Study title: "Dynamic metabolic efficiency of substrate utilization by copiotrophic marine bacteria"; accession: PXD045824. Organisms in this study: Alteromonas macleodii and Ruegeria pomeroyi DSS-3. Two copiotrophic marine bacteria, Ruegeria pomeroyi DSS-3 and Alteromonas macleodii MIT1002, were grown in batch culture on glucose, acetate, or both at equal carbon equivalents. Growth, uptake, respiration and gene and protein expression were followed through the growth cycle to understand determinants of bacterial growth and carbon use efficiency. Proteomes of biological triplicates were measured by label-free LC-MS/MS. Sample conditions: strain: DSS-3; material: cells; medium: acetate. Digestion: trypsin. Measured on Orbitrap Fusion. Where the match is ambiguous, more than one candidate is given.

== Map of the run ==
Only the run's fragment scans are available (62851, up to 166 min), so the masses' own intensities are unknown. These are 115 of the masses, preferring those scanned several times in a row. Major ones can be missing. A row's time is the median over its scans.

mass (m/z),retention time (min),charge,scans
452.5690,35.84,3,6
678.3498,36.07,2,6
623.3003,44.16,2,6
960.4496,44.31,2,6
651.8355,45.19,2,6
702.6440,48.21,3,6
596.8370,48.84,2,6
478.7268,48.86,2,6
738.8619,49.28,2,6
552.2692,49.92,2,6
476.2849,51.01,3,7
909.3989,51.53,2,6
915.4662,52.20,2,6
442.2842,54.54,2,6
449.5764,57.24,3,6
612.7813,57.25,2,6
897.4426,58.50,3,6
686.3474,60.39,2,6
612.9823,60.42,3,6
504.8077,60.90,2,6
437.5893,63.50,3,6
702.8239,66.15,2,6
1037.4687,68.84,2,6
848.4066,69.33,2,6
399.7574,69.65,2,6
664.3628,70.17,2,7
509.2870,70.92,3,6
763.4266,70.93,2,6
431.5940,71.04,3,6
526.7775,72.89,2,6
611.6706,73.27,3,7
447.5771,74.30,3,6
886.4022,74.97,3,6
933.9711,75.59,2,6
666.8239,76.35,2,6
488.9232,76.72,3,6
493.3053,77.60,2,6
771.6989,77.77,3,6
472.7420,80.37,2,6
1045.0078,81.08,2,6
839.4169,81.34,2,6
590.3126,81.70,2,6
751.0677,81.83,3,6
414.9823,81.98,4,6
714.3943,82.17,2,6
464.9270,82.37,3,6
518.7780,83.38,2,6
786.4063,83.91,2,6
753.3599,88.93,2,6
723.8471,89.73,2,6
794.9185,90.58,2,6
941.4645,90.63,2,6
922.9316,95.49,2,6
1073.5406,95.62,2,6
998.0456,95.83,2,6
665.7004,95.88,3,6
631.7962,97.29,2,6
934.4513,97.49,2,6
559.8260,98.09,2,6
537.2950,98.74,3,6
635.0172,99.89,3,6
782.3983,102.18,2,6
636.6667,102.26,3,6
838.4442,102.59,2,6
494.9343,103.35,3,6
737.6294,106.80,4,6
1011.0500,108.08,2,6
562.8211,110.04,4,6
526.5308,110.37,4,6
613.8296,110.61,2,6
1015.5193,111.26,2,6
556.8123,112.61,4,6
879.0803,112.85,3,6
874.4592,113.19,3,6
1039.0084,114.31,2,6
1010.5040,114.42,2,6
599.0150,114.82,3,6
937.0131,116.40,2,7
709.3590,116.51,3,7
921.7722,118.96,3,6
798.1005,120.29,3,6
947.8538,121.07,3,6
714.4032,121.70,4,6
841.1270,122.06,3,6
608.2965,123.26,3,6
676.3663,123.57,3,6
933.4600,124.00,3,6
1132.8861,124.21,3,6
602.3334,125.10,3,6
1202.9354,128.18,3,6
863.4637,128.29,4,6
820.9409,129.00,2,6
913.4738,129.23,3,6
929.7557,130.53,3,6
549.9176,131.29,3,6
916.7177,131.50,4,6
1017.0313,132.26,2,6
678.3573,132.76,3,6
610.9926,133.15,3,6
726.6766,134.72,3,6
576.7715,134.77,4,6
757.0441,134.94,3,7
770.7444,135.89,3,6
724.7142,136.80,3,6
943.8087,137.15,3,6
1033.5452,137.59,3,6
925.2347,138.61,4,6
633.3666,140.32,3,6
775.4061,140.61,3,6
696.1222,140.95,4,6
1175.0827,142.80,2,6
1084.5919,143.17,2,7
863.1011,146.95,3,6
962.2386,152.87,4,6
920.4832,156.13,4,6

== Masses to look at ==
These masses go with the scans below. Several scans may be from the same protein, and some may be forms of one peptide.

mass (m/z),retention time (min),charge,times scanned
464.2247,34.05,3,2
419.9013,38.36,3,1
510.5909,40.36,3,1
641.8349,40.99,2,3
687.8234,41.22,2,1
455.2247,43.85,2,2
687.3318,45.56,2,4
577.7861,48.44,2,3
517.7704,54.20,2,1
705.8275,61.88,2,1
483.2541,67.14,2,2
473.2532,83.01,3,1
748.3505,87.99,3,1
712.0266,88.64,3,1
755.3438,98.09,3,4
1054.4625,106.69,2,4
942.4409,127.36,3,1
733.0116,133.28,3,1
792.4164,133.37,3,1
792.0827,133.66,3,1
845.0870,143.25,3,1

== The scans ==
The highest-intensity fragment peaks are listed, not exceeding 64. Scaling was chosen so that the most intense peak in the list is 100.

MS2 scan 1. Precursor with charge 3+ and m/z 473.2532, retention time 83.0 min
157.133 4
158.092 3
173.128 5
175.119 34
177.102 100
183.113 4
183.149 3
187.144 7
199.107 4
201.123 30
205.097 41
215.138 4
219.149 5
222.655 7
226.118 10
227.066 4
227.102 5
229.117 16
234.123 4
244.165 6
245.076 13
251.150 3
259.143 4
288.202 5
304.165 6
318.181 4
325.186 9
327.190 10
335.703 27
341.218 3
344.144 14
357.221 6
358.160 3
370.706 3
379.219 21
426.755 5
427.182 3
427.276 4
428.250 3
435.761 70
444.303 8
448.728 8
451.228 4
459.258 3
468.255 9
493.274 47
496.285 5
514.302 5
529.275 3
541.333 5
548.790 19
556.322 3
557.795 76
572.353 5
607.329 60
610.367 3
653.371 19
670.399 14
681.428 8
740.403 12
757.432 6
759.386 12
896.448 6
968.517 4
Candidates, best first:
1. GFVEDLSPEIRR	confident, 99%
Protein: Peptide synthase (SPO2712, Q5LPY4)
What each peak is:
157.133 4 (?)
158.092 3 (y1-NH3)
173.128 5 (int. LS-CO)
175.119 34 (y1)
177.102 100 (a2)
183.113 4 (int. LS-H2O)
183.149 3 (?)
187.144 7 (?)
199.107 4 (int. PE-CO)
201.123 30 (int. LS)
205.097 41 (b2)
215.138 4 (?)
219.149 5 (?)
222.655 7 (y3++)
226.118 10 (?)
227.066 4 (int. ED-H2O)
227.102 5 (int. PE)
229.117 16 (int. VE)
234.123 4 (?)
244.165 6 (?)
245.076 13 (int. ED)
251.150 3 (?)
259.143 4 (?)
288.202 5 (?)
304.165 6 (b3)
318.181 4 (?)
325.186 9 (?)
327.190 10 (y5-NH3++)
335.703 27 (y5++)
341.218 3 (?)
344.144 14 (int. VED)
357.221 6 (?)
358.160 3 (int. EDL)
370.706 3 (y6-NH3++)
379.219 21 (y6++)
426.755 5 (y7-H2O++)
427.182 3 (?)
427.276 4 (y3-NH3)
428.250 3 (?)
435.761 70 (y7++)
444.303 8 (y3)
448.728 8 (?)
451.228 4 (?)
459.258 3 (?)
468.255 9 (?)
493.274 47 (y8++)
496.285 5 (int. PEIR)
514.302 5 (?)
529.275 3 (?)
541.333 5 (?)
548.790 19 (y9-H2O++)
556.322 3 (y4-NH3)
557.795 76 (y9++)
572.353 5 (?)
607.329 60 (y10++)
610.367 3 (?)
653.371 19 (y5-NH3)
670.399 14 (y5)
681.428 8 (?)
740.403 12 (y6-NH3)
757.432 6 (y6)
759.386 12 (?)
896.448 6 (?)
968.517 4 (y8-NH3)

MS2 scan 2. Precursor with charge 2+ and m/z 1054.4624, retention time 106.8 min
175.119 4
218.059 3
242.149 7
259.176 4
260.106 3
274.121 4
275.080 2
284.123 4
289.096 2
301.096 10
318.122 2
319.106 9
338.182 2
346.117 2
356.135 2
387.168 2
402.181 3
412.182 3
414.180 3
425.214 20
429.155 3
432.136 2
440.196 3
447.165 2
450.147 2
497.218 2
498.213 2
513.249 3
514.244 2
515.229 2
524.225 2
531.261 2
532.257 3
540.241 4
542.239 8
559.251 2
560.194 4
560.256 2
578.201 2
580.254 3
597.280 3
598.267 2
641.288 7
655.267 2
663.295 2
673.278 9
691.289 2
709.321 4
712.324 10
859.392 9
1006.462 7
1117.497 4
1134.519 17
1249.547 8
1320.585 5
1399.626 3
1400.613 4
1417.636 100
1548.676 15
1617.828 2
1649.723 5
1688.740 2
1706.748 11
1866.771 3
Candidates, best first:
1. GALC(cam)GTMPADQFFATDSYR	confident, 99%
Protein: OmpA family protein (SPOA0004, Q5LLK5)
What each peak is:
175.119 4 (y1)
218.059 3 (int. C(cam)G)
242.149 7 (b3)
259.176 4 (?)
260.106 3 (?)
274.121 4 (int. LC(cam))
275.080 2 (?)
284.123 4 (int. PAD)
289.096 2 (?)
301.096 10 (int. C(cam)GT-H2O)
318.122 2 (?)
319.106 9 (int. C(cam)GT)
338.182 2 (y2)
346.117 2 (?)
356.135 2 (?)
387.168 2 (int. GTMP)
402.181 3 (b4)
412.182 3 (int. PADQ)
414.180 3 (?)
425.214 20 (y3)
429.155 3 (?)
432.136 2 (?)
440.196 3 (?)
447.165 2 (?)
450.147 2 (int. C(cam)GTM)
497.218 2 (?)
498.213 2 (?)
513.249 3 (?)
514.244 2 (?)
515.229 2 (?)
524.225 2 (?)
531.261 2 (?)
532.257 3 (?)
540.241 4 (y4)
542.239 8 (b6-H2O)
559.251 2 (y9-NH3++)
560.194 4 (?)
560.256 2 (?)
578.201 2 (?)
580.254 3 (?)
597.280 3 (?)
598.267 2 (?)
641.288 7 (y5)
655.267 2 (?)
663.295 2 (a7)
673.278 9 (b7-H2O)
691.289 2 (b7)
709.321 4 (y12++)
712.324 10 (y6)
859.392 9 (?)
1006.462 7 (y8)
1117.497 4 (y9-NH3)
1134.519 17 (y9)
1249.547 8 (?)
1320.585 5 (y11)
1399.626 3 (y12-H2O)
1400.613 4 (y12-NH3)
1417.636 100 (y12)
1548.676 15 (y13)
1617.828 2 (?)
1649.723 5 (y14)
1688.740 2 (y15-H2O)
1706.748 11 (y15)
1866.771 3 (y16)

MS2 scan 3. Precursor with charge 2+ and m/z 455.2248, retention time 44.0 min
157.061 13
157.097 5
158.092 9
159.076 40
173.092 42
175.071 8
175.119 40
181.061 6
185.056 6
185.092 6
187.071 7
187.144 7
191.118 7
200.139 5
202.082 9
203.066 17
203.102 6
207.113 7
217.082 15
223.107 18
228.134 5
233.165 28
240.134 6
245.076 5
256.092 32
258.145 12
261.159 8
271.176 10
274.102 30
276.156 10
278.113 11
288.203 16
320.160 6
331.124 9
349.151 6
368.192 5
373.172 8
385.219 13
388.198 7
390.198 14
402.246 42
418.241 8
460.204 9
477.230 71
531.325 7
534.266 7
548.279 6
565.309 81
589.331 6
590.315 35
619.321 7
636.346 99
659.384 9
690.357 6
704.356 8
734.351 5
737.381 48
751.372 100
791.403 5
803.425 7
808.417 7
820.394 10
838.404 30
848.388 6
Candidates, best first:
1. ASDAYNLR	confident, 99%
Protein: OmpA family protein (SPOA0004, Q5LLK5)
What each peak is:
157.061 13 (?)
157.097 5 (?)
158.092 9 (y1-NH3)
159.076 40 (b2)
173.092 42 (?)
175.071 8 (int. SD-CO)
175.119 40 (y1)
181.061 6 (?)
185.056 6 (int. SD-H2O)
185.092 6 (?)
187.071 7 (int. DA)
187.144 7 (?)
191.118 7 (?)
200.139 5 (int. NL-CO)
202.082 9 (?)
203.066 17 (int. SD)
203.102 6 (?)
207.113 7 (?)
217.082 15 (?)
223.107 18 (?)
228.134 5 (int. NL)
233.165 28 (?)
240.134 6 (?)
245.076 5 (?)
256.092 32 (b3-H2O)
258.145 12 (?)
261.159 8 (?)
271.176 10 (y2-NH3)
274.102 30 (b3)
276.156 10 (?)
278.113 11 (int. YN)
288.203 16 (y2)
320.160 6 (?)
331.124 9 (?)
349.151 6 (int. AYN)
368.192 5 (?)
373.172 8 (?)
385.219 13 (y3-NH3)
388.198 7 (?)
390.198 14 (?)
402.246 42 (y3)
418.241 8 (?)
460.204 9 (?)
477.230 71 (?)
531.325 7 (?)
534.266 7 (?)
548.279 6 (y4-NH3)
565.309 81 (y4)
589.331 6 (?)
590.315 35 (?)
619.321 7 (y5-NH3)
636.346 99 (y5)
659.384 9 (?)
690.357 6 (?)
704.356 8 (?)
734.351 5 (y6-NH3)
737.381 48 (?)
751.372 100 (y6)
791.403 5 (?)
803.425 7 (?)
808.417 7 (?)
820.394 10 (y7-H2O)
838.404 30 (y7)
848.388 6 (?)
Apparently also in the isolation window: TAFISNEK (2+), giving b2 = 173.092, y2 = 276.156, b3 = 320.160, y3 = 390.198, y4 = 477.230, y5 = 590.315, y6 = 737.381, y7 = 808.417

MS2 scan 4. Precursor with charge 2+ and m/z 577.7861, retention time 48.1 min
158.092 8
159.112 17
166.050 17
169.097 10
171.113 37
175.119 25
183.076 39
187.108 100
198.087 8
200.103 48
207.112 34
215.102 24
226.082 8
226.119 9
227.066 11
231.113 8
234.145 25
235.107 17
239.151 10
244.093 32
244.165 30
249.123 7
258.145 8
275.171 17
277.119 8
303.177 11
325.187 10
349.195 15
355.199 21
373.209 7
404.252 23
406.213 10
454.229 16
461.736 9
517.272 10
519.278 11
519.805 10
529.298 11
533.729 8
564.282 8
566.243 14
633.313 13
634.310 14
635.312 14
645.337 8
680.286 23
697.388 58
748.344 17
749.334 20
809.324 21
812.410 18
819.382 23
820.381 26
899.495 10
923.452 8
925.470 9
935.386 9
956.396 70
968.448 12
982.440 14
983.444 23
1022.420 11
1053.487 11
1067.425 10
Candidates, best first:
1. DVQDPAGVEPK	confident, 99%
Protein: Peptide synthase (SPO2712, Q5LPY4)
What each peak is:
158.092 8 (?)
159.112 17 (?)
166.050 17 (?)
169.097 10 (?)
171.113 37 (?)
175.119 25 (?)
183.076 39 (?)
187.108 100 (a2)
198.087 8 (?)
200.103 48 (?)
207.112 34 (?)
215.102 24 (b2)
226.082 8 (?)
226.119 9 (int. PAG)
227.066 11 (?)
231.113 8 (?)
234.145 25 (?)
235.107 17 (?)
239.151 10 (?)
244.093 32 (?)
244.165 30 (y2)
249.123 7 (?)
258.145 8 (?)
275.171 17 (?)
277.119 8 (?)
303.177 11 (?)
325.187 10 (int. PAGV)
349.195 15 (y7++)
355.199 21 (y3-H2O)
373.209 7 (y3)
404.252 23 (?)
406.213 10 (?)
454.229 16 (int. PAGVE)
461.736 9 (y9-H2O++)
517.272 10 (?)
519.278 11 (?)
519.805 10 (?)
529.298 11 (y5)
533.729 8 (?)
564.282 8 (?)
566.243 14 (?)
633.313 13 (?)
634.310 14 (?)
635.312 14 (?)
645.337 8 (?)
680.286 23 (?)
697.388 58 (y7)
748.344 17 (?)
749.334 20 (?)
809.324 21 (?)
812.410 18 (y8)
819.382 23 (?)
820.381 26 (?)
899.495 10 (?)
923.452 8 (y9-NH3)
925.470 9 (?)
935.386 9 (?)
956.396 70 (?)
968.448 12 (?)
982.440 14 (?)
983.444 23 (?)
1022.420 11 (?)
1053.487 11 (?)
1067.425 10 (?)
Apparently also in the isolation window: VAYADNDGISK (2+), giving b2 = 171.113, y2 = 234.145, y4 = 404.252, y5 = 519.278, y7 = 748.344, y8 = 819.382, y9 = 982.440, y10 = 1053.487

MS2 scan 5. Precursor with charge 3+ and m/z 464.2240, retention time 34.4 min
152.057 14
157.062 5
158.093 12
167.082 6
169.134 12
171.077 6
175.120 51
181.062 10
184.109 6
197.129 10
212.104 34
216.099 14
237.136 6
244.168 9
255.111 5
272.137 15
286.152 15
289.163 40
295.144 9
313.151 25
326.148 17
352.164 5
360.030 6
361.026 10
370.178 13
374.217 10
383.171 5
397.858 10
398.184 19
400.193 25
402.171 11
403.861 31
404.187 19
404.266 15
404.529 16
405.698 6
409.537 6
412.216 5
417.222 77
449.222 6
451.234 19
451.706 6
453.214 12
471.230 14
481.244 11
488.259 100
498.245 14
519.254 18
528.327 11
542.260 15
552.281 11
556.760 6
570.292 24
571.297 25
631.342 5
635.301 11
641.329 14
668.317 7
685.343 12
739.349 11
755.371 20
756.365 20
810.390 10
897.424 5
Candidates, best first:
1. VPNTSAANM(ox)AQNR as its M+1 isotope	confident, 99%
Protein: OmpA family protein (SPOA0004, Q5LLK5)
What each peak is:
152.057 14 (?)
157.062 5 (?)
158.093 12 (y1-NH3)
167.082 6 (?)
169.134 12 (a2)
171.077 6 (?)
175.120 51 (y1)
181.062 10 (?)
184.109 6 (int. PN-CO)
197.129 10 (b2)
212.104 34 (int. PN)
216.099 14 (int. NT)
237.136 6 (?)
244.168 9 (?)
255.111 5 (?)
272.137 15 (y2-NH3)
286.152 15 (?)
289.163 40 (y2)
295.144 9 (int. PNT-H2O)
313.151 25 (int. PNT)
326.148 17 (?)
352.164 5 (?)
360.030 6 (?)
361.026 10 (?)
370.178 13 (?)
374.217 10 (?)
383.171 5 (?)
397.858 10 (?)
398.184 19 (?)
400.193 25 (y3-NH3)
402.171 11 (?)
403.861 31 (?)
404.187 19 (?)
404.266 15 (?)
404.529 16 (?)
405.698 6 (?)
409.537 6 (?)
412.216 5 (?)
417.222 77 (y3)
449.222 6 (?)
451.234 19 (?)
451.706 6 (?)
453.214 12 (?)
471.230 14 (y4-NH3)
481.244 11 (b5-H2O)
488.259 100 (y4)
498.245 14 (?)
519.254 18 (?)
528.327 11 (?)
542.260 15 (int. PNTSAA)
552.281 11 (b6-H2O)
556.760 6 (?)
570.292 24 (b6)
571.297 25 (y5-CH4SO)
631.342 5 (?)
635.301 11 (y5)
641.329 14 (b7)
668.317 7 (?)
685.343 12 (y6-CH4SO)
739.349 11 (?)
755.371 20 (b8)
756.365 20 (?)
810.390 10 (?)
897.424 5 (?)

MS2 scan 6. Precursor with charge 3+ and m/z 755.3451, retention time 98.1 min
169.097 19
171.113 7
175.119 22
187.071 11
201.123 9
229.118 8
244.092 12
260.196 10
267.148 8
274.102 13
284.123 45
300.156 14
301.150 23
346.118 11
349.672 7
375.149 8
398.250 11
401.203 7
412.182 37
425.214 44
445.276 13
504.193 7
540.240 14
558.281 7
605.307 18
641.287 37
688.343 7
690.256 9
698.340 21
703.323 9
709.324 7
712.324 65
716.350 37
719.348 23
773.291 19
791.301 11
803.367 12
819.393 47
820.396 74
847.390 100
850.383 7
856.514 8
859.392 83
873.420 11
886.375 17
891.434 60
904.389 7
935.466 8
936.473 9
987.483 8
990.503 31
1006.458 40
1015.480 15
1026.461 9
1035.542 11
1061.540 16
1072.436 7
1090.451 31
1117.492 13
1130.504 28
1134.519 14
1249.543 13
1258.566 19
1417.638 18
Relative to scan 2, this peptide measures about 156.10 Da heavier. Recurring here: that scan's y3, y4, y5, y6, y8, y9, y12 and y12++. Shifted by that mass: scan 2's b3 to 398.250 (b4 here), b4 to 558.281 (b5 here), b7 to 847.390 (b8 here).
Candidates, best first:
1. RGALC(cam)GTMPADQFFATDSYR	confident, 99%
Protein: OmpA family protein (SPOA0004, Q5LLK5)
What each peak is:
169.097 19 (int. PA)
171.113 7 (?)
175.119 22 (y1)
187.071 11 (int. AD)
201.123 9 (?)
229.118 8 (?)
244.092 12 (int. DQ)
260.196 10 (?)
267.148 8 (?)
274.102 13 (?)
284.123 45 (int. PAD)
300.156 14 (?)
301.150 23 (?)
346.118 11 (?)
349.672 7 (b7-H2O++)
375.149 8 (?)
398.250 11 (b4)
401.203 7 (?)
412.182 37 (int. PADQ)
425.214 44 (y3)
445.276 13 (?)
504.193 7 (?)
540.240 14 (y4)
558.281 7 (b5)
605.307 18 (?)
641.287 37 (y5)
688.343 7 (?)
690.256 9 (?)
698.340 21 (b7-H2O)
703.323 9 (b13++)
709.324 7 (y12++)
712.324 65 (y6)
716.350 37 (b7)
719.348 23 (?)
773.291 19 (?)
791.301 11 (?)
803.367 12 (b15-H2O++)
819.393 47 (a8)
820.396 74 (?)
847.390 100 (b8)
850.383 7 (?)
856.514 8 (?)
859.392 83 (y7)
873.420 11 (?)
886.375 17 (?)
891.434 60 (?)
904.389 7 (?)
935.466 8 (?)
936.473 9 (?)
987.483 8 (a10)
990.503 31 (?)
1006.458 40 (y8)
1015.480 15 (b10)
1026.461 9 (?)
1035.542 11 (?)
1061.540 16 (?)
1072.436 7 (?)
1090.451 31 (?)
1117.492 13 (y9-NH3)
1130.504 28 (b11)
1134.519 14 (y9)
1249.543 13 (y10)
1258.566 19 (b12)
1417.638 18 (y12)
Apparently also in the isolation window: SGETEDATIADLAVATNC(cam)GQIK (3+), giving y2 = 260.196, b3 = 274.102, b4 = 375.149, y4 = 445.276, b5 = 504.193, y5 = 605.307, b7 = 690.256, y6 = 719.348, b8 = 791.301, y7 = 820.396, y8 = 891.434, b9 = 904.389, y9 = 990.503, y10 = 1061.540, b11 = 1090.451

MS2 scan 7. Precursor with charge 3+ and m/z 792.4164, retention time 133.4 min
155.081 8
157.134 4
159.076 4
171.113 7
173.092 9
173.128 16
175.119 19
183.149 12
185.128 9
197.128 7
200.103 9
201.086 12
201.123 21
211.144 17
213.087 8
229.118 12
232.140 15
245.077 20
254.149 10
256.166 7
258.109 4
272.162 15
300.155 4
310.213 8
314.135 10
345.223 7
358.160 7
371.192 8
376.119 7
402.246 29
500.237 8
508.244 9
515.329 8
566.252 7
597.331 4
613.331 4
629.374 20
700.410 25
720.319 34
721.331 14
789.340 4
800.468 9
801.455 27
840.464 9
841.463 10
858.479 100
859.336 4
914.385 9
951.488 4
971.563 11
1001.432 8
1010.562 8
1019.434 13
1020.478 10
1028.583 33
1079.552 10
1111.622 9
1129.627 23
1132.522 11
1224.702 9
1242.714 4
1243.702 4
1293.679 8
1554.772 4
Candidates, best first:
1. AALDEGMTTEILTGLGTANLGLGR as its M+1 isotope	tentative, 50%
2. AALDEGMTTEILTGIGTANLGLGR as its M+1 isotope	tentative, 50%
Mass alone cannot separate the I and L versions.
Protein: TPR domain protein (SPO3093, Q5LNW0)
What each peak is (first sequence):
155.081 8 (int. TA-H2O)
157.134 4 (int. AL-CO)
159.076 4 (int. TG)
171.113 7 (int. GL)
173.092 9 (int. TA)
173.128 16 (?)
175.119 19 (y1)
183.149 12 (?)
185.128 9 (int. AL)
197.128 7 (?)
200.103 9 (?)
201.086 12 (?)
201.123 21 (int. LD-CO)
211.144 17 (?)
213.087 8 (?)
229.118 12 (int. LD)
232.140 15 (y2)
245.077 20 (int. DE)
254.149 10 (int. LTG-H2O)
256.166 7 (b3)
258.109 4 (?)
272.162 15 (int. LTG)
300.155 4 (int. ALD)
310.213 8 (?)
314.135 10 (?)
345.223 7 (y3)
358.160 7 (int. LDE)
371.192 8 (b4)
376.119 7 (?)
402.246 29 (y4)
500.237 8 (b5)
508.244 9 (?)
515.329 8 (y5)
566.252 7 (?)
597.331 4 (?)
613.331 4 (?)
629.374 20 (y6)
700.410 25 (y7)
720.319 34 (?)
721.331 14 (?)
789.340 4 (b8)
800.468 9 (?)
801.455 27 (y8)
840.464 9 (y9-H2O)
841.463 10 (y9-H2O isotope)
858.479 100 (y9)
859.336 4 (?)
914.385 9 (?)
951.488 4 (?)
971.563 11 (y10)
1001.432 8 (b10-H2O)
1010.562 8 (?)
1019.434 13 (b10)
1020.478 10 (?)
1028.583 33 (y11)
1079.552 10 (?)
1111.622 9 (y12-H2O)
1129.627 23 (y12)
1132.522 11 (b11)
1224.702 9 (y13-H2O)
1242.714 4 (y13)
1243.702 4 (?)
1293.679 8 (?)
1554.772 4 (?)

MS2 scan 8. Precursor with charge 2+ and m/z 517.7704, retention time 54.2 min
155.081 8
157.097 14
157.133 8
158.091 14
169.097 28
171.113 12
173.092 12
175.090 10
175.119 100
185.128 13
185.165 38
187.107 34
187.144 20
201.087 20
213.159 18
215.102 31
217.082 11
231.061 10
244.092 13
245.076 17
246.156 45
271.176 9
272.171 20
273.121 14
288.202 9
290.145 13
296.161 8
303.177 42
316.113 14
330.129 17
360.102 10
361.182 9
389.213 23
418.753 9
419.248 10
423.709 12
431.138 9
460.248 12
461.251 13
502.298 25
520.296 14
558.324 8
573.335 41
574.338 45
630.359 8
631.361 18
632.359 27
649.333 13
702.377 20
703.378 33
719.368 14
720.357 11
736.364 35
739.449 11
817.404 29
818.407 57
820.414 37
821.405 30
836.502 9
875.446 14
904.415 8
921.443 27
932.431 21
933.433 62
Candidates, best first:
1. LGQSETMLR	confident, 99%
Protein: TPR domain protein (SPO3093, Q5LNW0)
What each peak is:
155.081 8 (?)
157.097 14 (?)
157.133 8 (?)
158.091 14 (y1-NH3)
169.097 28 (?)
171.113 12 (b2)
173.092 12 (?)
175.090 10 (?)
175.119 100 (y1)
185.128 13 (?)
185.165 38 (?)
187.107 34 (?)
187.144 20 (?)
201.087 20 (?)
213.159 18 (?)
215.102 31 (?)
217.082 11 (?)
231.061 10 (?)
244.092 13 (?)
245.076 17 (?)
246.156 45 (?)
271.176 9 (a3)
272.171 20 (?)
273.121 14 (?)
288.202 9 (y2)
290.145 13 (?)
296.161 8 (?)
303.177 42 (?)
316.113 14 (?)
330.129 17 (?)
360.102 10 (?)
361.182 9 (?)
389.213 23 (?)
418.753 9 (?)
419.248 10 (y3)
423.709 12 (y7-H2O++)
431.138 9 (?)
460.248 12 (?)
461.251 13 (?)
502.298 25 (?)
520.296 14 (y4)
558.324 8 (?)
573.335 41 (?)
574.338 45 (?)
630.359 8 (?)
631.361 18 (?)
632.359 27 (?)
649.333 13 (y5)
702.377 20 (?)
703.378 33 (?)
719.368 14 (?)
720.357 11 (?)
736.364 35 (y6)
739.449 11 (?)
817.404 29 (?)
818.407 57 (?)
820.414 37 (?)
821.405 30 (?)
836.502 9 (?)
875.446 14 (?)
904.415 8 (y8-NH3)
921.443 27 (y8)
932.431 21 (?)
933.433 62 (?)

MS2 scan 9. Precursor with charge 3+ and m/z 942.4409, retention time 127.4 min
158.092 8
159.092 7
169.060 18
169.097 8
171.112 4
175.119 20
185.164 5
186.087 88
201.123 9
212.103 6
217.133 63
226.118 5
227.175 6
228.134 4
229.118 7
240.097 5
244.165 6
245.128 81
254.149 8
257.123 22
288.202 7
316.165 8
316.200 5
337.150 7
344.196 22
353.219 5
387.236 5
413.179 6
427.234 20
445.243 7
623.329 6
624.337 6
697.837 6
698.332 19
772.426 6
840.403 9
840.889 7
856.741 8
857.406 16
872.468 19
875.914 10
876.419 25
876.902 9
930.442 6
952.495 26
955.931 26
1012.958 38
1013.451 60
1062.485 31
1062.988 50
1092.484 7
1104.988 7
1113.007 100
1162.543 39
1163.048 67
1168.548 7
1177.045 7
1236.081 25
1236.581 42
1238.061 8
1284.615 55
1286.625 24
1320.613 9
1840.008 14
Candidates, best first: no reliable match

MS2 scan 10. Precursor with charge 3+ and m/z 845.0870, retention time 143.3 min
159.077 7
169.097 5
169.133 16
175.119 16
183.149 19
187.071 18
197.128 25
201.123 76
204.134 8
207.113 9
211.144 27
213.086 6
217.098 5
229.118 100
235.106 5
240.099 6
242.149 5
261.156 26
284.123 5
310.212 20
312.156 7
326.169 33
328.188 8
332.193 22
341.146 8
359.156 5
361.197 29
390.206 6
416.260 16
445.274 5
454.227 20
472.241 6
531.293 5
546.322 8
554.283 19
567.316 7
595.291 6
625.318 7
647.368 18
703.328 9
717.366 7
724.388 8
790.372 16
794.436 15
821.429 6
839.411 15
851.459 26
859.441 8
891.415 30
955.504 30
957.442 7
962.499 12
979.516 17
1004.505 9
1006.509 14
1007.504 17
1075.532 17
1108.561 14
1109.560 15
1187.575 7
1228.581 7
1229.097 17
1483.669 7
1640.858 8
Candidates, best first:
1. DLVPLDLDAVDC(cam)VEQGFTTLAGGK	confident, 99%
Protein: Ornithine cyclodeaminase/mu-crystallin family protein (eutC, Q5LUB3)
What each peak is:
159.077 7 (?)
169.097 5 (?)
169.133 16 (?)
175.119 16 (?)
183.149 19 (?)
187.071 18 (?)
197.128 25 (?)
201.123 76 (a2)
204.134 8 (y2)
207.113 9 (?)
211.144 27 (?)
213.086 6 (?)
217.098 5 (?)
229.118 100 (b2)
235.106 5 (?)
240.099 6 (?)
242.149 5 (int. LAG)
261.156 26 (y3)
284.123 5 (?)
310.212 20 (int. LVP)
312.156 7 (?)
326.169 33 (int. PLD)
328.188 8 (b3)
332.193 22 (y4)
341.146 8 (?)
359.156 5 (?)
361.197 29 (?)
390.206 6 (?)
416.260 16 (?)
445.274 5 (y5)
454.227 20 (?)
472.241 6 (?)
531.293 5 (?)
546.322 8 (y6)
554.283 19 (int. PLDLD)
567.316 7 (?)
595.291 6 (?)
625.318 7 (int. PLDLDA)
647.368 18 (y7)
703.328 9 (?)
717.366 7 (?)
724.388 8 (?)
790.372 16 (?)
794.436 15 (y8)
821.429 6 (?)
839.411 15 (precursor-NH3+++)
851.459 26 (y9)
859.441 8 (?)
891.415 30 (?)
955.504 30 (?)
957.442 7 (?)
962.499 12 (y10-NH3)
979.516 17 (y10)
1004.505 9 (?)
1006.509 14 (?)
1007.504 17 (?)
1075.532 17 (?)
1108.561 14 (y11)
1109.560 15 (y11 isotope)
1187.575 7 (?)
1228.581 7 (?)
1229.097 17 (?)
1483.669 7 (?)
1640.858 8 (?)
Apparently also in the isolation window: IDAATLPLVPVIQQALTSGDDGALR (3+), giving y1 = 175.119, y4 = 416.260, b5 = 472.241, y8 = 790.372, y9 = 891.415, y10 = 1004.505, y11 = 1075.532, y16 = 1640.858

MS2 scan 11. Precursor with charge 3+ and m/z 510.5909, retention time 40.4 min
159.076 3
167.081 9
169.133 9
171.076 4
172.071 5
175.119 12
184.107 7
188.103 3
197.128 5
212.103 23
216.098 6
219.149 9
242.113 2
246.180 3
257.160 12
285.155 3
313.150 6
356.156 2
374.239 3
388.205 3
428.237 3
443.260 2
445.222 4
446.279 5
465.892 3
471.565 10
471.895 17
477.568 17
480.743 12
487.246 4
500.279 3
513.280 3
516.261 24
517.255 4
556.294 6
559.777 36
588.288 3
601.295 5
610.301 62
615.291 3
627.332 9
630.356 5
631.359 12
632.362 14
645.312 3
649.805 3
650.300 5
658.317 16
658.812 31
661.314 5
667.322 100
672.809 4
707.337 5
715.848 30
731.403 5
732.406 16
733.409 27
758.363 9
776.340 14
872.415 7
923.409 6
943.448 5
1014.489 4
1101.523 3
Candidates, best first:
1. VPNTSAANMAQNRR	confident, 99%
Protein: OmpA family protein (SPOA0004, Q5LLK5)
What each peak is:
159.076 3 (int. SA)
167.081 9 (?)
169.133 9 (a2)
171.076 4 (?)
172.071 5 (?)
175.119 12 (y1)
184.107 7 (int. PN-CO)
188.103 3 (int. NT-CO)
197.128 5 (b2)
212.103 23 (int. PN)
216.098 6 (int. NT)
219.149 9 (?)
242.113 2 (?)
246.180 3 (?)
257.160 12 (?)
285.155 3 (?)
313.150 6 (int. PNT)
356.156 2 (?)
374.239 3 (?)
388.205 3 (y6++)
428.237 3 (y3-NH3)
443.260 2 (?)
445.222 4 (y7++)
446.279 5 (?)
465.892 3 (?)
471.565 10 (?)
471.895 17 (?)
477.568 17 (y13+++)
480.743 12 (y8++)
487.246 4 (?)
500.279 3 (?)
513.280 3 (?)
516.261 24 (y9++)
517.255 4 (?)
556.294 6 (y4-NH3)
559.777 36 (y10++)
588.288 3 (?)
601.295 5 (y11-H2O++)
610.301 62 (y11++)
615.291 3 (?)
627.332 9 (y5-NH3)
630.356 5 (?)
631.359 12 (?)
632.362 14 (?)
645.312 3 (?)
649.805 3 (?)
650.300 5 (?)
658.317 16 (y12-H2O++)
658.812 31 (y12-NH3++)
661.314 5 (?)
667.322 100 (y12++)
672.809 4 (?)
707.337 5 (y13-NH3++)
715.848 30 (y13++)
731.403 5 (?)
732.406 16 (?)
733.409 27 (?)
758.363 9 (?)
776.340 14 (?)
872.415 7 (y7-NH3)
923.409 6 (?)
943.448 5 (y8-NH3)
1014.489 4 (y9-NH3)
1101.523 3 (y10-NH3)

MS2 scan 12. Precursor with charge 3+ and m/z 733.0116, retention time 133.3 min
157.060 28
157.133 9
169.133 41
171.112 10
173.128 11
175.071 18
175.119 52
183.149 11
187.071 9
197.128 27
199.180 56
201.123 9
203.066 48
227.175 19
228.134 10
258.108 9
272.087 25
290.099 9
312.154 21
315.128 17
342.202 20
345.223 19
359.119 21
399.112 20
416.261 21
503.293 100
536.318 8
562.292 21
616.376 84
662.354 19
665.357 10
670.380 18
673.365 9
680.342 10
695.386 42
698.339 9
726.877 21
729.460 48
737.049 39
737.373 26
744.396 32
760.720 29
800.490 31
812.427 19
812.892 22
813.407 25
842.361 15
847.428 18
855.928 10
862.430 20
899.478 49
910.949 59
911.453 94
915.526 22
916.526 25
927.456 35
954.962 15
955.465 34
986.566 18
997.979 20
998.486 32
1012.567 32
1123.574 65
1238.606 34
Candidates, best first: no confident match

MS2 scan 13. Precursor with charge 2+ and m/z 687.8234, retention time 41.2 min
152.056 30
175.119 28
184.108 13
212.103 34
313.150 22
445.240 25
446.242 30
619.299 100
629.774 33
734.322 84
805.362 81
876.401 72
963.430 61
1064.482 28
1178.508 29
Candidates, best first:
1. VPNTSAAN(deam)MAQNR	fairly confident, 90%
2. VPNTSAANMAQN(deam)R	doubtful, 10%
Localization is not certain.
Protein: OmpA family protein (SPOA0004, Q5LLK5)
What each peak is (first sequence):
152.056 30 (?)
175.119 28 (y1)
184.108 13 (int. PN-CO)
212.103 34 (int. PN)
313.150 22 (int. PNT)
445.240 25 (?)
446.242 30 (?)
619.299 100 (y5)
629.774 33 (y12-NH3++)
734.322 84 (y6)
805.362 81 (y7)
876.401 72 (y8)
963.430 61 (y9)
1064.482 28 (y10)
1178.508 29 (y11)

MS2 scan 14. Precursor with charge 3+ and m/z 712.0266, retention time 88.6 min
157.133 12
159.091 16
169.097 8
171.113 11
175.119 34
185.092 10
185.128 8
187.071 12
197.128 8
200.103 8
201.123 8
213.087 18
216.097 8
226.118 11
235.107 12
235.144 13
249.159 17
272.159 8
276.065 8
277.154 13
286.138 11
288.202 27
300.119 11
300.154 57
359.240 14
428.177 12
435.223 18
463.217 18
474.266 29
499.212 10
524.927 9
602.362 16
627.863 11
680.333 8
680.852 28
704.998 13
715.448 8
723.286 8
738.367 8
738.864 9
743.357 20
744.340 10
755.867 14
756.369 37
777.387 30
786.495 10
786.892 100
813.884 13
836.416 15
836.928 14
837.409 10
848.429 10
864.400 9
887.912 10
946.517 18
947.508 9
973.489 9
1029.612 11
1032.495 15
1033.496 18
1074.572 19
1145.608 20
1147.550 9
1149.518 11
Candidates, best first:
1. ADLYVPDSQAQC(cam)ALKGELR	confident, 99%
Protein: Ornithine cyclodeaminase/mu-crystallin family protein (eutC, Q5LUB3)
What each peak is:
157.133 12 (int. AL-CO)
159.091 16 (?)
169.097 8 (?)
171.113 11 (?)
175.119 34 (y1)
185.092 10 (int. PD-CO)
185.128 8 (int. AL)
187.071 12 (b2)
197.128 8 (int. VP)
200.103 8 (int. QA)
201.123 8 (?)
213.087 18 (int. PD)
216.097 8 (int. SQ)
226.118 11 (?)
235.107 12 (?)
235.144 13 (?)
249.159 17 (int. LY-CO)
272.159 8 (a3)
276.065 8 (?)
277.154 13 (int. LY)
286.138 11 (?)
288.202 27 (y2)
300.119 11 (int. PDS)
300.154 57 (b3)
359.240 14 (?)
428.177 12 (int. PDSQ)
435.223 18 (a4)
463.217 18 (b4)
474.266 29 (y4)
499.212 10 (int. PDSQA)
524.927 9 (?)
602.362 16 (y5)
627.863 11 (?)
680.333 8 (?)
680.852 28 (y12++)
704.998 13 (?)
715.448 8 (y6)
723.286 8 (?)
738.367 8 (y13++)
738.864 9 (y13++ isotope)
743.357 20 (?)
744.340 10 (?)
755.867 14 (?)
756.369 37 (?)
777.387 30 (?)
786.495 10 (?)
786.892 100 (y14++)
813.884 13 (?)
836.416 15 (?)
836.928 14 (?)
837.409 10 (?)
848.429 10 (?)
864.400 9 (?)
887.912 10 (?)
946.517 18 (y8)
947.508 9 (?)
973.489 9 (?)
1029.612 11 (?)
1032.495 15 (?)
1033.496 18 (?)
1074.572 19 (y9)
1145.608 20 (y10)
1147.550 9 (?)
1149.518 11 (?)

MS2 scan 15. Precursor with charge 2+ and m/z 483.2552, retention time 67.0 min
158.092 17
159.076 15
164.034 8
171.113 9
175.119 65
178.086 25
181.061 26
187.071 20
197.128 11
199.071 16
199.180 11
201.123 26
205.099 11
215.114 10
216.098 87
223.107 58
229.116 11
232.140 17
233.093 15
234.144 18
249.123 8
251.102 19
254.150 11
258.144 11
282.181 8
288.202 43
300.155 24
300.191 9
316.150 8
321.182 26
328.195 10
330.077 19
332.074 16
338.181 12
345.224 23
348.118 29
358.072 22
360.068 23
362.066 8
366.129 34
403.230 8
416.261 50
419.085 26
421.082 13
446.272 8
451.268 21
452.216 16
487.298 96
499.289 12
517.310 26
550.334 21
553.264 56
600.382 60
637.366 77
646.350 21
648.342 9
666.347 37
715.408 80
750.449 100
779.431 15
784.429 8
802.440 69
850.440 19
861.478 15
Candidates, best first:
1. YSDLAALGR	confident, 99%
Protein: Peptide synthase (SPO2712, Q5LPY4)
What each peak is:
158.092 17 (y1-NH3)
159.076 15 (?)
164.034 8 (?)
171.113 9 (?)
175.119 65 (y1)
178.086 25 (?)
181.061 26 (?)
187.071 20 (?)
197.128 11 (?)
199.071 16 (?)
199.180 11 (?)
201.123 26 (?)
205.099 11 (?)
215.114 10 (y2-NH3)
216.098 87 (?)
223.107 58 (a2)
229.116 11 (?)
232.140 17 (y2)
233.093 15 (b2-H2O)
234.144 18 (?)
249.123 8 (?)
251.102 19 (b2)
254.150 11 (?)
258.144 11 (?)
282.181 8 (?)
288.202 43 (?)
300.155 24 (int. DLA)
300.191 9 (?)
316.150 8 (int. SDL)
321.182 26 (?)
328.195 10 (y3-NH3)
330.077 19 (?)
332.074 16 (?)
338.181 12 (?)
345.224 23 (y3)
348.118 29 (b3-H2O)
358.072 22 (?)
360.068 23 (?)
362.066 8 (?)
366.129 34 (b3)
403.230 8 (?)
416.261 50 (y4)
419.085 26 (?)
421.082 13 (?)
446.272 8 (?)
451.268 21 (?)
452.216 16 (?)
487.298 96 (y5)
499.289 12 (?)
517.310 26 (?)
550.334 21 (?)
553.264 56 (?)
600.382 60 (y6)
637.366 77 (?)
646.350 21 (?)
648.342 9 (?)
666.347 37 (?)
715.408 80 (y7)
750.449 100 (?)
779.431 15 (?)
784.429 8 (y8-H2O)
802.440 69 (y8)
850.440 19 (?)
861.478 15 (?)
Apparently also in the isolation window: SQLSVIYR (2+), giving b2 = 216.098, y2 = 338.181, y3 = 451.268, y4 = 550.334, y5 = 637.366, y6 = 750.449

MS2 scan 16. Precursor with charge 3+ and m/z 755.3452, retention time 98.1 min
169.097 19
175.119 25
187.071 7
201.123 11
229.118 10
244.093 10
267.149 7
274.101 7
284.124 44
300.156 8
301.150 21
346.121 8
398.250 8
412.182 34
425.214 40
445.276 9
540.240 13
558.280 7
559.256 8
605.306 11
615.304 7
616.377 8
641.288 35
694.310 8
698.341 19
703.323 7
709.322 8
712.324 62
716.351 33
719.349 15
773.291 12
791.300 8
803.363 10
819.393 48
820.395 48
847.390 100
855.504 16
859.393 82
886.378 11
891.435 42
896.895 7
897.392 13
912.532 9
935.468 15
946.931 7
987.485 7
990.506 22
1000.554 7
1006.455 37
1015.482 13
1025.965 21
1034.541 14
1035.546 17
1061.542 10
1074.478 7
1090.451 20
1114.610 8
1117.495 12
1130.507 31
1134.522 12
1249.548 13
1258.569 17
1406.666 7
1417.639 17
The same precursor as scan 6 and at about the same time. Shared peaks include that scan's y5, y6, y7, y8, y9, y10, y12 and y12++.
Candidates, best first:
1. RGALC(cam)GTMPADQFFATDSYR	confident, 99%
Protein: OmpA family protein (SPOA0004, Q5LLK5)
What each peak is:
169.097 19 (int. PA)
175.119 25 (y1)
187.071 7 (int. AD)
201.123 11 (?)
229.118 10 (?)
244.093 10 (int. DQ)
267.149 7 (?)
274.101 7 (?)
284.124 44 (int. PAD)
300.156 8 (?)
301.150 21 (?)
346.121 8 (?)
398.250 8 (b4)
412.182 34 (int. PADQ)
425.214 40 (y3)
445.276 9 (?)
540.240 13 (y4)
558.280 7 (b5)
559.256 8 (y9-NH3++)
605.306 11 (?)
615.304 7 (b6)
616.377 8 (?)
641.288 35 (y5)
694.310 8 (y6-H2O)
698.341 19 (b7-H2O)
703.323 7 (b13++)
709.322 8 (y12++)
712.324 62 (y6)
716.351 33 (b7)
719.349 15 (?)
773.291 12 (?)
791.300 8 (?)
803.363 10 (b15-H2O++)
819.393 48 (a8)
820.395 48 (?)
847.390 100 (b8)
855.504 16 (?)
859.393 82 (y7)
886.378 11 (?)
891.435 42 (?)
896.895 7 (?)
897.392 13 (?)
912.532 9 (?)
935.468 15 (?)
946.931 7 (?)
987.485 7 (a10)
990.506 22 (?)
1000.554 7 (?)
1006.455 37 (y8)
1015.482 13 (b10)
1025.965 21 (?)
1034.541 14 (?)
1035.546 17 (?)
1061.542 10 (?)
1074.478 7 (?)
1090.451 20 (?)
1114.610 8 (?)
1117.495 12 (y9-NH3)
1130.507 31 (b11)
1134.522 12 (y9)
1249.548 13 (y10)
1258.569 17 (b12)
1406.666 7 (?)
1417.639 17 (y12)
Apparently also in the isolation window: SGETEDATIADLAVATNC(cam)GQIK (3+), giving b3 = 274.101, y4 = 445.276, y5 = 605.306, y6 = 719.349, b8 = 791.300, y7 = 820.395, y8 = 891.435, y9 = 990.506, y10 = 1061.542, b11 = 1090.451

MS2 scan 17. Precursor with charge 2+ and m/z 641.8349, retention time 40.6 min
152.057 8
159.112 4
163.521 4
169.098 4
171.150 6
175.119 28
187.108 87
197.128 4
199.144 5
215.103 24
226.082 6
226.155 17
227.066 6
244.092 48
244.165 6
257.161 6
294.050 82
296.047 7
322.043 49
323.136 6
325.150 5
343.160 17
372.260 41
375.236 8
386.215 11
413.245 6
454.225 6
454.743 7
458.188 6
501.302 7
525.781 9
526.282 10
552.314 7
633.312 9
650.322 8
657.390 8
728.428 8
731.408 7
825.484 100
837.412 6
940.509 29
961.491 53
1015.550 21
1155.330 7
Relative to scan 4, the neutral mass is about 128.10 Da heavier. The peaks in common include scan 4's b2. Shifted by that mass, divided by the ion's charge: that scan's y2 to 372.260 (y3 here), y3 to 501.302 (y4 here), y5 to 657.390 (y6 here), y7 to 825.484 (y8 here), y7++ to 413.245 (y8++ here).
Candidates, best first:
1. DVQDPAGVEPKK	confident, 98%
Protein: Peptide synthase (SPO2712, Q5LPY4)
What each peak is:
152.057 8 (?)
159.112 4 (?)
163.521 4 (?)
169.098 4 (int. PA)
171.150 6 (?)
175.119 28 (?)
187.108 87 (a2)
197.128 4 (?)
199.144 5 (?)
215.103 24 (b2)
226.082 6 (?)
226.155 17 (int. PK)
227.066 6 (?)
244.092 48 (int. QD)
244.165 6 (?)
257.161 6 (?)
294.050 82 (?)
296.047 7 (?)
322.043 49 (?)
323.136 6 (?)
325.150 5 (b3-H2O)
343.160 17 (b3)
372.260 41 (y3)
375.236 8 (?)
386.215 11 (?)
413.245 6 (y8++)
454.225 6 (?)
454.743 7 (?)
458.188 6 (b4)
501.302 7 (y4)
525.781 9 (y10-H2O++)
526.282 10 (y10-H2O++ isotope)
552.314 7 (?)
633.312 9 (?)
650.322 8 (?)
657.390 8 (y6)
728.428 8 (y7)
731.408 7 (?)
825.484 100 (y8)
837.412 6 (?)
940.509 29 (y9)
961.491 53 (?)
1015.550 21 (?)
1155.330 7 (?)

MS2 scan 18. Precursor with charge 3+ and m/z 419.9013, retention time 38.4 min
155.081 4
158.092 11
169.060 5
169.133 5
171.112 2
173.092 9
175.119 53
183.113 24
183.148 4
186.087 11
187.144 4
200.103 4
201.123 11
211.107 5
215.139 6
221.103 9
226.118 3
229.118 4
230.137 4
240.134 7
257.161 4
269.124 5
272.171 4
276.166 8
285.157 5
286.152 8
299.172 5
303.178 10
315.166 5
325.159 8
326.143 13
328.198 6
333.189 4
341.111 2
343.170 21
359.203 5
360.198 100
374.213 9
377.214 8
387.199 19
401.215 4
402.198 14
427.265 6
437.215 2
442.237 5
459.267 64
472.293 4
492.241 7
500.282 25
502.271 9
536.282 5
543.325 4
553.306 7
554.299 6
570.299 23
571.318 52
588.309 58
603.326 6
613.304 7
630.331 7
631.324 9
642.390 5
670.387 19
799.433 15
Candidates, best first:
1. KQAVSGVEVGQR	confident, 99%
Protein: TPR domain protein (SPO3093, Q5LNW0)
What each peak is:
155.081 4 (?)
158.092 11 (y1-NH3)
169.060 5 (?)
169.133 5 (?)
171.112 2 (int. AV)
173.092 9 (?)
175.119 53 (y1)
183.113 24 (?)
183.148 4 (?)
186.087 11 (int. GQ)
187.144 4 (?)
200.103 4 (int. QA)
201.123 11 (int. VE-CO)
211.107 5 (int. VE-H2O)
215.139 6 (?)
221.103 9 (?)
226.118 3 (?)
229.118 4 (int. VE)
230.137 4 (y4++)
240.134 7 (b2-NH3)
257.161 4 (b2)
269.124 5 (?)
272.171 4 (?)
276.166 8 (?)
285.157 5 (int. VGQ)
286.152 8 (y2-NH3)
299.172 5 (int. QAV)
303.178 10 (y2)
315.166 5 (int. AVSG)
325.159 8 (?)
326.143 13 (?)
328.198 6 (b3)
333.189 4 (?)
341.111 2 (?)
343.170 21 (y3-NH3)
359.203 5 (?)
360.198 100 (y3)
374.213 9 (?)
377.214 8 (?)
387.199 19 (?)
401.215 4 (?)
402.198 14 (?)
427.265 6 (b4)
437.215 2 (?)
442.237 5 (y4-NH3)
459.267 64 (y4)
472.293 4 (?)
492.241 7 (?)
500.282 25 (?)
502.271 9 (?)
536.282 5 (?)
543.325 4 (a6)
553.306 7 (b6-H2O)
554.299 6 (?)
570.299 23 (y5-H2O)
571.318 52 (b6)
588.309 58 (y5)
603.326 6 (?)
613.304 7 (?)
630.331 7 (?)
631.324 9 (?)
642.390 5 (a7)
670.387 19 (b7)
799.433 15 (b8)
Apparently also in the isolation window: RTELMQQAQR (3+), giving y3 = 374.213, b3 = 387.199, b4 = 500.282, y4 = 502.271, y5 = 630.331, b5 = 631.324

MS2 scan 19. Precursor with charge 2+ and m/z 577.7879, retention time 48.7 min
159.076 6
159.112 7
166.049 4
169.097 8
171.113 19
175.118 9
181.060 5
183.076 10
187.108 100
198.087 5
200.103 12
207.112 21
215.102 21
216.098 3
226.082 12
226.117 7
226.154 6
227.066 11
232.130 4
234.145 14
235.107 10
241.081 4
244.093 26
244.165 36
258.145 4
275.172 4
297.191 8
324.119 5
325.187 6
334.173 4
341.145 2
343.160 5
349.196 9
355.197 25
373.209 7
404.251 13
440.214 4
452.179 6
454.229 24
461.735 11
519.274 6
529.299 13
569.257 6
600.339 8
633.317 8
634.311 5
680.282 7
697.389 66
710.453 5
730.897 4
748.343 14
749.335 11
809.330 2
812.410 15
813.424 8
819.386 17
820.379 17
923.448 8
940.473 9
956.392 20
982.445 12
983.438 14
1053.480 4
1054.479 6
The same precursor as scan 4. The peaks in common include scan 4's b2, y2, y3, y5, y7, y7++ and y8.
Candidates, best first:
1. DVQDPAGVEPK	confident, 99%
Protein: Peptide synthase (SPO2712, Q5LPY4)
What each peak is:
159.076 6 (?)
159.112 7 (?)
166.049 4 (?)
169.097 8 (int. PA)
171.113 19 (?)
175.118 9 (?)
181.060 5 (?)
183.076 10 (?)
187.108 100 (a2)
198.087 5 (?)
200.103 12 (?)
207.112 21 (?)
215.102 21 (b2)
216.098 3 (int. QD-CO)
226.082 12 (?)
226.117 7 (int. PAG)
226.154 6 (y2-H2O)
227.066 11 (?)
232.130 4 (?)
234.145 14 (?)
235.107 10 (?)
241.081 4 (?)
244.093 26 (int. QD)
244.165 36 (y2)
258.145 4 (?)
275.172 4 (?)
297.191 8 (?)
324.119 5 (?)
325.187 6 (int. PAGV)
334.173 4 (?)
341.145 2 (int. QDP)
343.160 5 (b3)
349.196 9 (y7++)
355.197 25 (y3-H2O)
373.209 7 (y3)
404.251 13 (?)
440.214 4 (int. VQDP)
452.179 6 (?)
454.229 24 (int. PAGVE)
461.735 11 (y9-H2O++)
519.274 6 (?)
529.299 13 (y5)
569.257 6 (?)
600.339 8 (y6)
633.317 8 (?)
634.311 5 (?)
680.282 7 (?)
697.389 66 (y7)
710.453 5 (?)
730.897 4 (?)
748.343 14 (?)
749.335 11 (?)
809.330 2 (?)
812.410 15 (y8)
813.424 8 (?)
819.386 17 (?)
820.379 17 (?)
923.448 8 (y9-NH3)
940.473 9 (y9)
956.392 20 (?)
982.445 12 (?)
983.438 14 (?)
1053.480 4 (?)
1054.479 6 (?)
Apparently also in the isolation window: VAYADNDGISK (2+), giving b2 = 171.113, y2 = 234.145, b3 = 334.173, y4 = 404.251, y5 = 519.274, y6 = 633.317, y7 = 748.343, y8 = 819.386, y9 = 982.445, y10 = 1053.480

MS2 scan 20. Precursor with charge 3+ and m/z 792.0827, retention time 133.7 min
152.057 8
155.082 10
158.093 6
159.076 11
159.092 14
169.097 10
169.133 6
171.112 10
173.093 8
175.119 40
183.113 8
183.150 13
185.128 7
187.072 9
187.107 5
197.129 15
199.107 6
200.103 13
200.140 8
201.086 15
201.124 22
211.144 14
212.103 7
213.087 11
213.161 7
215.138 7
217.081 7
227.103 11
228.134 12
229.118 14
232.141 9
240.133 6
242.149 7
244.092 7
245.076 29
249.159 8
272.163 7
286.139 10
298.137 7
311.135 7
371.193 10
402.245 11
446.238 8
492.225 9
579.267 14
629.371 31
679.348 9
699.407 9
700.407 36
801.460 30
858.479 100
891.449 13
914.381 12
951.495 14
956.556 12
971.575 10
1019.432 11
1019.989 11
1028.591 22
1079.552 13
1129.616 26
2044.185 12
Candidates, best first:
1. AALDEGMTTEILTGLGTANLGLGR	tentative, 50%
2. AALDEGMTTEILTGIGTANLGLGR	tentative, 50%
Mass alone cannot separate the I and L versions.
Protein: TPR domain protein (SPO3093, Q5LNW0)
What each peak is (first sequence):
152.057 8 (?)
155.082 10 (?)
158.093 6 (y1-NH3)
159.076 11 (?)
159.092 14 (?)
169.097 10 (?)
169.133 6 (?)
171.112 10 (?)
173.093 8 (?)
175.119 40 (y1)
183.113 8 (?)
183.150 13 (?)
185.128 7 (?)
187.072 9 (?)
187.107 5 (?)
197.129 15 (?)
199.107 6 (?)
200.103 13 (?)
200.140 8 (?)
201.086 15 (?)
201.124 22 (?)
211.144 14 (?)
212.103 7 (?)
213.087 11 (?)
213.161 7 (?)
215.138 7 (?)
217.081 7 (?)
227.103 11 (?)
228.134 12 (int. GLG)
229.118 14 (?)
232.141 9 (y2)
240.133 6 (?)
242.149 7 (?)
244.092 7 (?)
245.076 29 (?)
249.159 8 (?)
272.163 7 (?)
286.139 10 (?)
298.137 7 (?)
311.135 7 (?)
371.193 10 (b4)
402.245 11 (y4)
446.238 8 (?)
492.225 9 (?)
579.267 14 (?)
629.371 31 (y6)
679.348 9 (?)
699.407 9 (?)
700.407 36 (y7)
801.460 30 (y8)
858.479 100 (y9)
891.449 13 (?)
914.381 12 (?)
951.495 14 (?)
956.556 12 (?)
971.575 10 (y10)
1019.432 11 (b10)
1019.989 11 (?)
1028.591 22 (y11)
1079.552 13 (?)
1129.616 26 (y12)
2044.185 12 (?)

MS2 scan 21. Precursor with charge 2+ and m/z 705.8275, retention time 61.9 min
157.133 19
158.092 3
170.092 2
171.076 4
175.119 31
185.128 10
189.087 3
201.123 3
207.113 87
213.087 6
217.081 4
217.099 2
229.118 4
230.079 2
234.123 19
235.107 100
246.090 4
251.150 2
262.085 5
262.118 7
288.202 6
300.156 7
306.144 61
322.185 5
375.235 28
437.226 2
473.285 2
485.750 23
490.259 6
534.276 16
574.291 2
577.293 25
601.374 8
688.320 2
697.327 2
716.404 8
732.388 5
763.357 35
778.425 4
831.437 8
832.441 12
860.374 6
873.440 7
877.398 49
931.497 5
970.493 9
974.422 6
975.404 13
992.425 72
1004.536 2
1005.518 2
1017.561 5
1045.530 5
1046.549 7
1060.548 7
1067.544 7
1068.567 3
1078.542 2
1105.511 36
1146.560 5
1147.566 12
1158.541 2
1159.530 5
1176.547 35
Candidates, best first:
1. AYALDNGESDSIR	confident, 99%
Protein: TPR domain protein (SPO3093, Q5LNW0)
What each peak is:
157.133 19 (int. AL-CO)
158.092 3 (y1-NH3)
170.092 2 (?)
171.076 4 (?)
175.119 31 (y1)
185.128 10 (int. AL)
189.087 3 (int. ES-CO)
201.123 3 (int. SI)
207.113 87 (a2)
213.087 6 (?)
217.081 4 (int. ES)
217.099 2 (b2-H2O)
229.118 4 (int. LD)
230.079 2 (int. DN)
234.123 19 (?)
235.107 100 (b2)
246.090 4 (?)
251.150 2 (?)
262.085 5 (?)
262.118 7 (?)
288.202 6 (y2)
300.156 7 (int. ALD)
306.144 61 (b3)
322.185 5 (?)
375.235 28 (y3)
437.226 2 (?)
473.285 2 (?)
485.750 23 (?)
490.259 6 (y4)
534.276 16 (?)
574.291 2 (?)
577.293 25 (y5)
601.374 8 (?)
688.320 2 (y6-H2O)
697.327 2 (?)
716.404 8 (?)
732.388 5 (?)
763.357 35 (y7)
778.425 4 (?)
831.437 8 (?)
832.441 12 (?)
860.374 6 (y8-NH3)
873.440 7 (?)
877.398 49 (y8)
931.497 5 (?)
970.493 9 (?)
974.422 6 (y9-H2O)
975.404 13 (y9-NH3)
992.425 72 (y9)
1004.536 2 (?)
1005.518 2 (?)
1017.561 5 (?)
1045.530 5 (?)
1046.549 7 (?)
1060.548 7 (?)
1067.544 7 (?)
1068.567 3 (?)
1078.542 2 (?)
1105.511 36 (y10)
1146.560 5 (?)
1147.566 12 (?)
1158.541 2 (y11-H2O)
1159.530 5 (y11-NH3)
1176.547 35 (y11)
Apparently also in the isolation window: NFTDVDDKINAR (2+), giving b2 = 262.118, y4 = 473.285, y5 = 601.374, y6 = 716.404, y9 = 1045.530

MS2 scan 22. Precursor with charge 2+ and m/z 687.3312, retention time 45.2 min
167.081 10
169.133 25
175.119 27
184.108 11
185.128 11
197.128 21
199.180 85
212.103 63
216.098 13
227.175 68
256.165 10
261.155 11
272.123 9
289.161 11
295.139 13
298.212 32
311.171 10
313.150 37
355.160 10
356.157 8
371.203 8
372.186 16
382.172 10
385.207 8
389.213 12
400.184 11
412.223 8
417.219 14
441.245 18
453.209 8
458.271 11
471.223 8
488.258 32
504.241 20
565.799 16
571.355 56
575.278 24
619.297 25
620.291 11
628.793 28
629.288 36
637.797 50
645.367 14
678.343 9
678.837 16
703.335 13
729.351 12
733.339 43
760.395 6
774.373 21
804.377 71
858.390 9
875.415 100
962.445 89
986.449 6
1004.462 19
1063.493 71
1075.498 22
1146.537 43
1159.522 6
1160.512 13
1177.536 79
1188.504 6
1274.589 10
Compared with scan 13, the neutral mass is about 0.98 Da lighter. Recurring here: scan 13's y1 and y5. Moved by the same mass: that scan's y6 to 733.339, y7 to 804.377, y8 to 875.415, y9 to 962.445, y10 to 1063.493.
Candidates, best first:
1. VPNTSAANMAQNR	confident, 99%
Protein: OmpA family protein (SPOA0004, Q5LLK5)
What each peak is:
167.081 10 (?)
169.133 25 (a2)
175.119 27 (y1)
184.108 11 (int. PN-CO)
185.128 11 (?)
197.128 21 (b2)
199.180 85 (?)
212.103 63 (int. PN)
216.098 13 (int. NT)
227.175 68 (?)
256.165 10 (?)
261.155 11 (?)
272.123 9 (?)
289.161 11 (y2)
295.139 13 (int. PNT-H2O)
298.212 32 (?)
311.171 10 (b3)
313.150 37 (int. PNT)
355.160 10 (?)
356.157 8 (?)
371.203 8 (?)
372.186 16 (?)
382.172 10 (?)
385.207 8 (?)
389.213 12 (?)
400.184 11 (int. PNTS)
412.223 8 (b4)
417.219 14 (y3)
441.245 18 (?)
453.209 8 (?)
458.271 11 (?)
471.223 8 (?)
488.258 32 (y4)
504.241 20 (?)
565.799 16 (?)
571.355 56 (?)
575.278 24 (?)
619.297 25 (y5)
620.291 11 (?)
628.793 28 (y12-H2O++)
629.288 36 (y12-NH3++)
637.797 50 (y12++)
645.367 14 (?)
678.343 9 (?)
678.837 16 (?)
703.335 13 (?)
729.351 12 (?)
733.339 43 (y6)
760.395 6 (?)
774.373 21 (?)
804.377 71 (y7)
858.390 9 (y8-NH3)
875.415 100 (y8)
962.445 89 (y9)
986.449 6 (?)
1004.462 19 (?)
1063.493 71 (y10)
1075.498 22 (?)
1146.537 43 (?)
1159.522 6 (y11-H2O)
1160.512 13 (y11-NH3)
1177.536 79 (y11)
1188.504 6 (?)
1274.589 10 (y12)
Apparently also in the isolation window: ILAAETAQADQNK (2+), giving b2 = 227.175, y2 = 261.155, b3 = 298.212, y3 = 389.213, y4 = 504.241, y5 = 575.278, y6 = 703.335, y7 = 774.373, y9 = 1004.462, y10 = 1075.498, y11 = 1146.537

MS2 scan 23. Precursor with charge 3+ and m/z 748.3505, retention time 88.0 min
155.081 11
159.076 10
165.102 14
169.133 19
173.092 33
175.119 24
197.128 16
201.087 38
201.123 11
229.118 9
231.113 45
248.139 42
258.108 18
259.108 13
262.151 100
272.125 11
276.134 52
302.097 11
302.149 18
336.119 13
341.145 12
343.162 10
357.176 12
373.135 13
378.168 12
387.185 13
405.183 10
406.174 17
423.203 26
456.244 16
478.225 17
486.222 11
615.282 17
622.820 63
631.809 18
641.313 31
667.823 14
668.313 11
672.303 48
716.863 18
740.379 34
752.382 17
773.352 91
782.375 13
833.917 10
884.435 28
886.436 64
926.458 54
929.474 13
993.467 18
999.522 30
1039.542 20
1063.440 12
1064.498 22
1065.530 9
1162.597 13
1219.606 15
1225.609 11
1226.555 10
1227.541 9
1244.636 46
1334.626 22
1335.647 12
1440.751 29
Candidates, best first:
1. QFFQETGAN(deam)GYIITGHTDSR	confident, 99%
Protein: OmpA family protein (SPOA0004, Q5LLK5)
What each peak is:
155.081 11 (?)
159.076 10 (int. TG)
165.102 14 (?)
169.133 19 (?)
173.092 33 (?)
175.119 24 (y1)
197.128 16 (?)
201.087 38 (?)
201.123 11 (?)
229.118 9 (?)
231.113 45 (?)
248.139 42 (a2)
258.108 18 (int. QE)
259.108 13 (b2-NH3)
262.151 100 (y2)
272.125 11 (?)
276.134 52 (b2)
302.097 11 (?)
302.149 18 (?)
336.119 13 (int. N(deam)GY)
341.145 12 (?)
343.162 10 (?)
357.176 12 (?)
373.135 13 (?)
378.168 12 (?)
387.185 13 (y7++)
405.183 10 (?)
406.174 17 (b3-NH3)
423.203 26 (b3)
456.244 16 (?)
478.225 17 (y4)
486.222 11 (?)
615.282 17 (y5)
622.820 63 (?)
631.809 18 (?)
641.313 31 (?)
667.823 14 (y12++)
668.313 11 (?)
672.303 48 (y6)
716.863 18 (?)
740.379 34 (?)
752.382 17 (?)
773.352 91 (y7)
782.375 13 (y15++)
833.917 10 (?)
884.435 28 (?)
886.436 64 (y8)
926.458 54 (?)
929.474 13 (?)
993.467 18 (?)
999.522 30 (y9)
1039.542 20 (?)
1063.440 12 (b10-H2O)
1064.498 22 (?)
1065.530 9 (?)
1162.597 13 (?)
1219.606 15 (y11)
1225.609 11 (?)
1226.555 10 (?)
1227.541 9 (?)
1244.636 46 (?)
1334.626 22 (y12)
1335.647 12 (?)
1440.751 29 (?)

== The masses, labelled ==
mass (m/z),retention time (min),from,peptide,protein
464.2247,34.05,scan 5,VPNTSAANM(ox)AQNR as its M+1 isotope,OmpA family protein (Q5LLK5)
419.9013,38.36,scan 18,KQAVSGVEVGQR,TPR domain protein (Q5LNW0)
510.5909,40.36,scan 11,VPNTSAANMAQNRR,OmpA family protein (Q5LLK5)
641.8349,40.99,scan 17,DVQDPAGVEPKK,Peptide synthase (Q5LPY4)
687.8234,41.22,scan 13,VPNTSAAN(deam)MAQNR (site uncertain),OmpA family protein (Q5LLK5)
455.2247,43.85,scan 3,ASDAYNLR,OmpA family protein (Q5LLK5)
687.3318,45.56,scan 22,VPNTSAANMAQNR,OmpA family protein (Q5LLK5)
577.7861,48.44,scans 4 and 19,DVQDPAGVEPK,Peptide synthase (Q5LPY4)
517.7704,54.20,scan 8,LGQSETMLR,TPR domain protein (Q5LNW0)
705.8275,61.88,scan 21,AYALDNGESDSIR,TPR domain protein (Q5LNW0)
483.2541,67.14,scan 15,YSDLAALGR,Peptide synthase (Q5LPY4)
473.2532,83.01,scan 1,GFVEDLSPEIRR,Peptide synthase (Q5LPY4)
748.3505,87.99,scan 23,QFFQETGAN(deam)GYIITGHTDSR,OmpA family protein (Q5LLK5)
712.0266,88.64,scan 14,ADLYVPDSQAQC(cam)ALKGELR,eutC
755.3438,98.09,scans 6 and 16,RGALC(cam)GTMPADQFFATDSYR,OmpA family protein (Q5LLK5)
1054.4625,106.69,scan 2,GALC(cam)GTMPADQFFATDSYR,OmpA family protein (Q5LLK5)
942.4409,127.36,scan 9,unassigned,-
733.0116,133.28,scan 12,unassigned,-
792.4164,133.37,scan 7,AALDEGMTTEILTGLGTANLGLGR as its M+1 isotope (I or L uncertain),TPR domain protein (Q5LNW0)
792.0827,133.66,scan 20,AALDEGMTTEILTGLGTANLGLGR (I or L uncertain),TPR domain protein (Q5LNW0)
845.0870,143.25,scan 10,DLVPLDLDAVDC(cam)VEQGFTTLAGGK,eutC

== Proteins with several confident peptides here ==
- Scans 1, 4, 15, 17 and 19: 4 peptides of Peptide synthase (SPO2712, Q5LPY4). These scans cover residues 44-55 and 184-204 of its 204 residues.
- Scans 2, 3, 5, 6, 11, 13, 16, 22 and 23: 6 peptides of OmpA family protein (SPOA0004, Q5LLK5). These scans cover residues 70-89, 100-127 and 160-173 of its 180 residues.
- Scans 7, 8, 18, 20 and 21: 4 peptides of TPR domain protein (SPO3093, Q5LNW0). These scans cover residues 49-60, 77-109 and 145-157 of its 196 residues.
- Scans 10 and 14: 2 peptides of Ornithine cyclodeaminase/mu-crystallin family protein (eutC, Q5LUB3). These scans cover residues 28-51 and 258-276 of its 344 residues.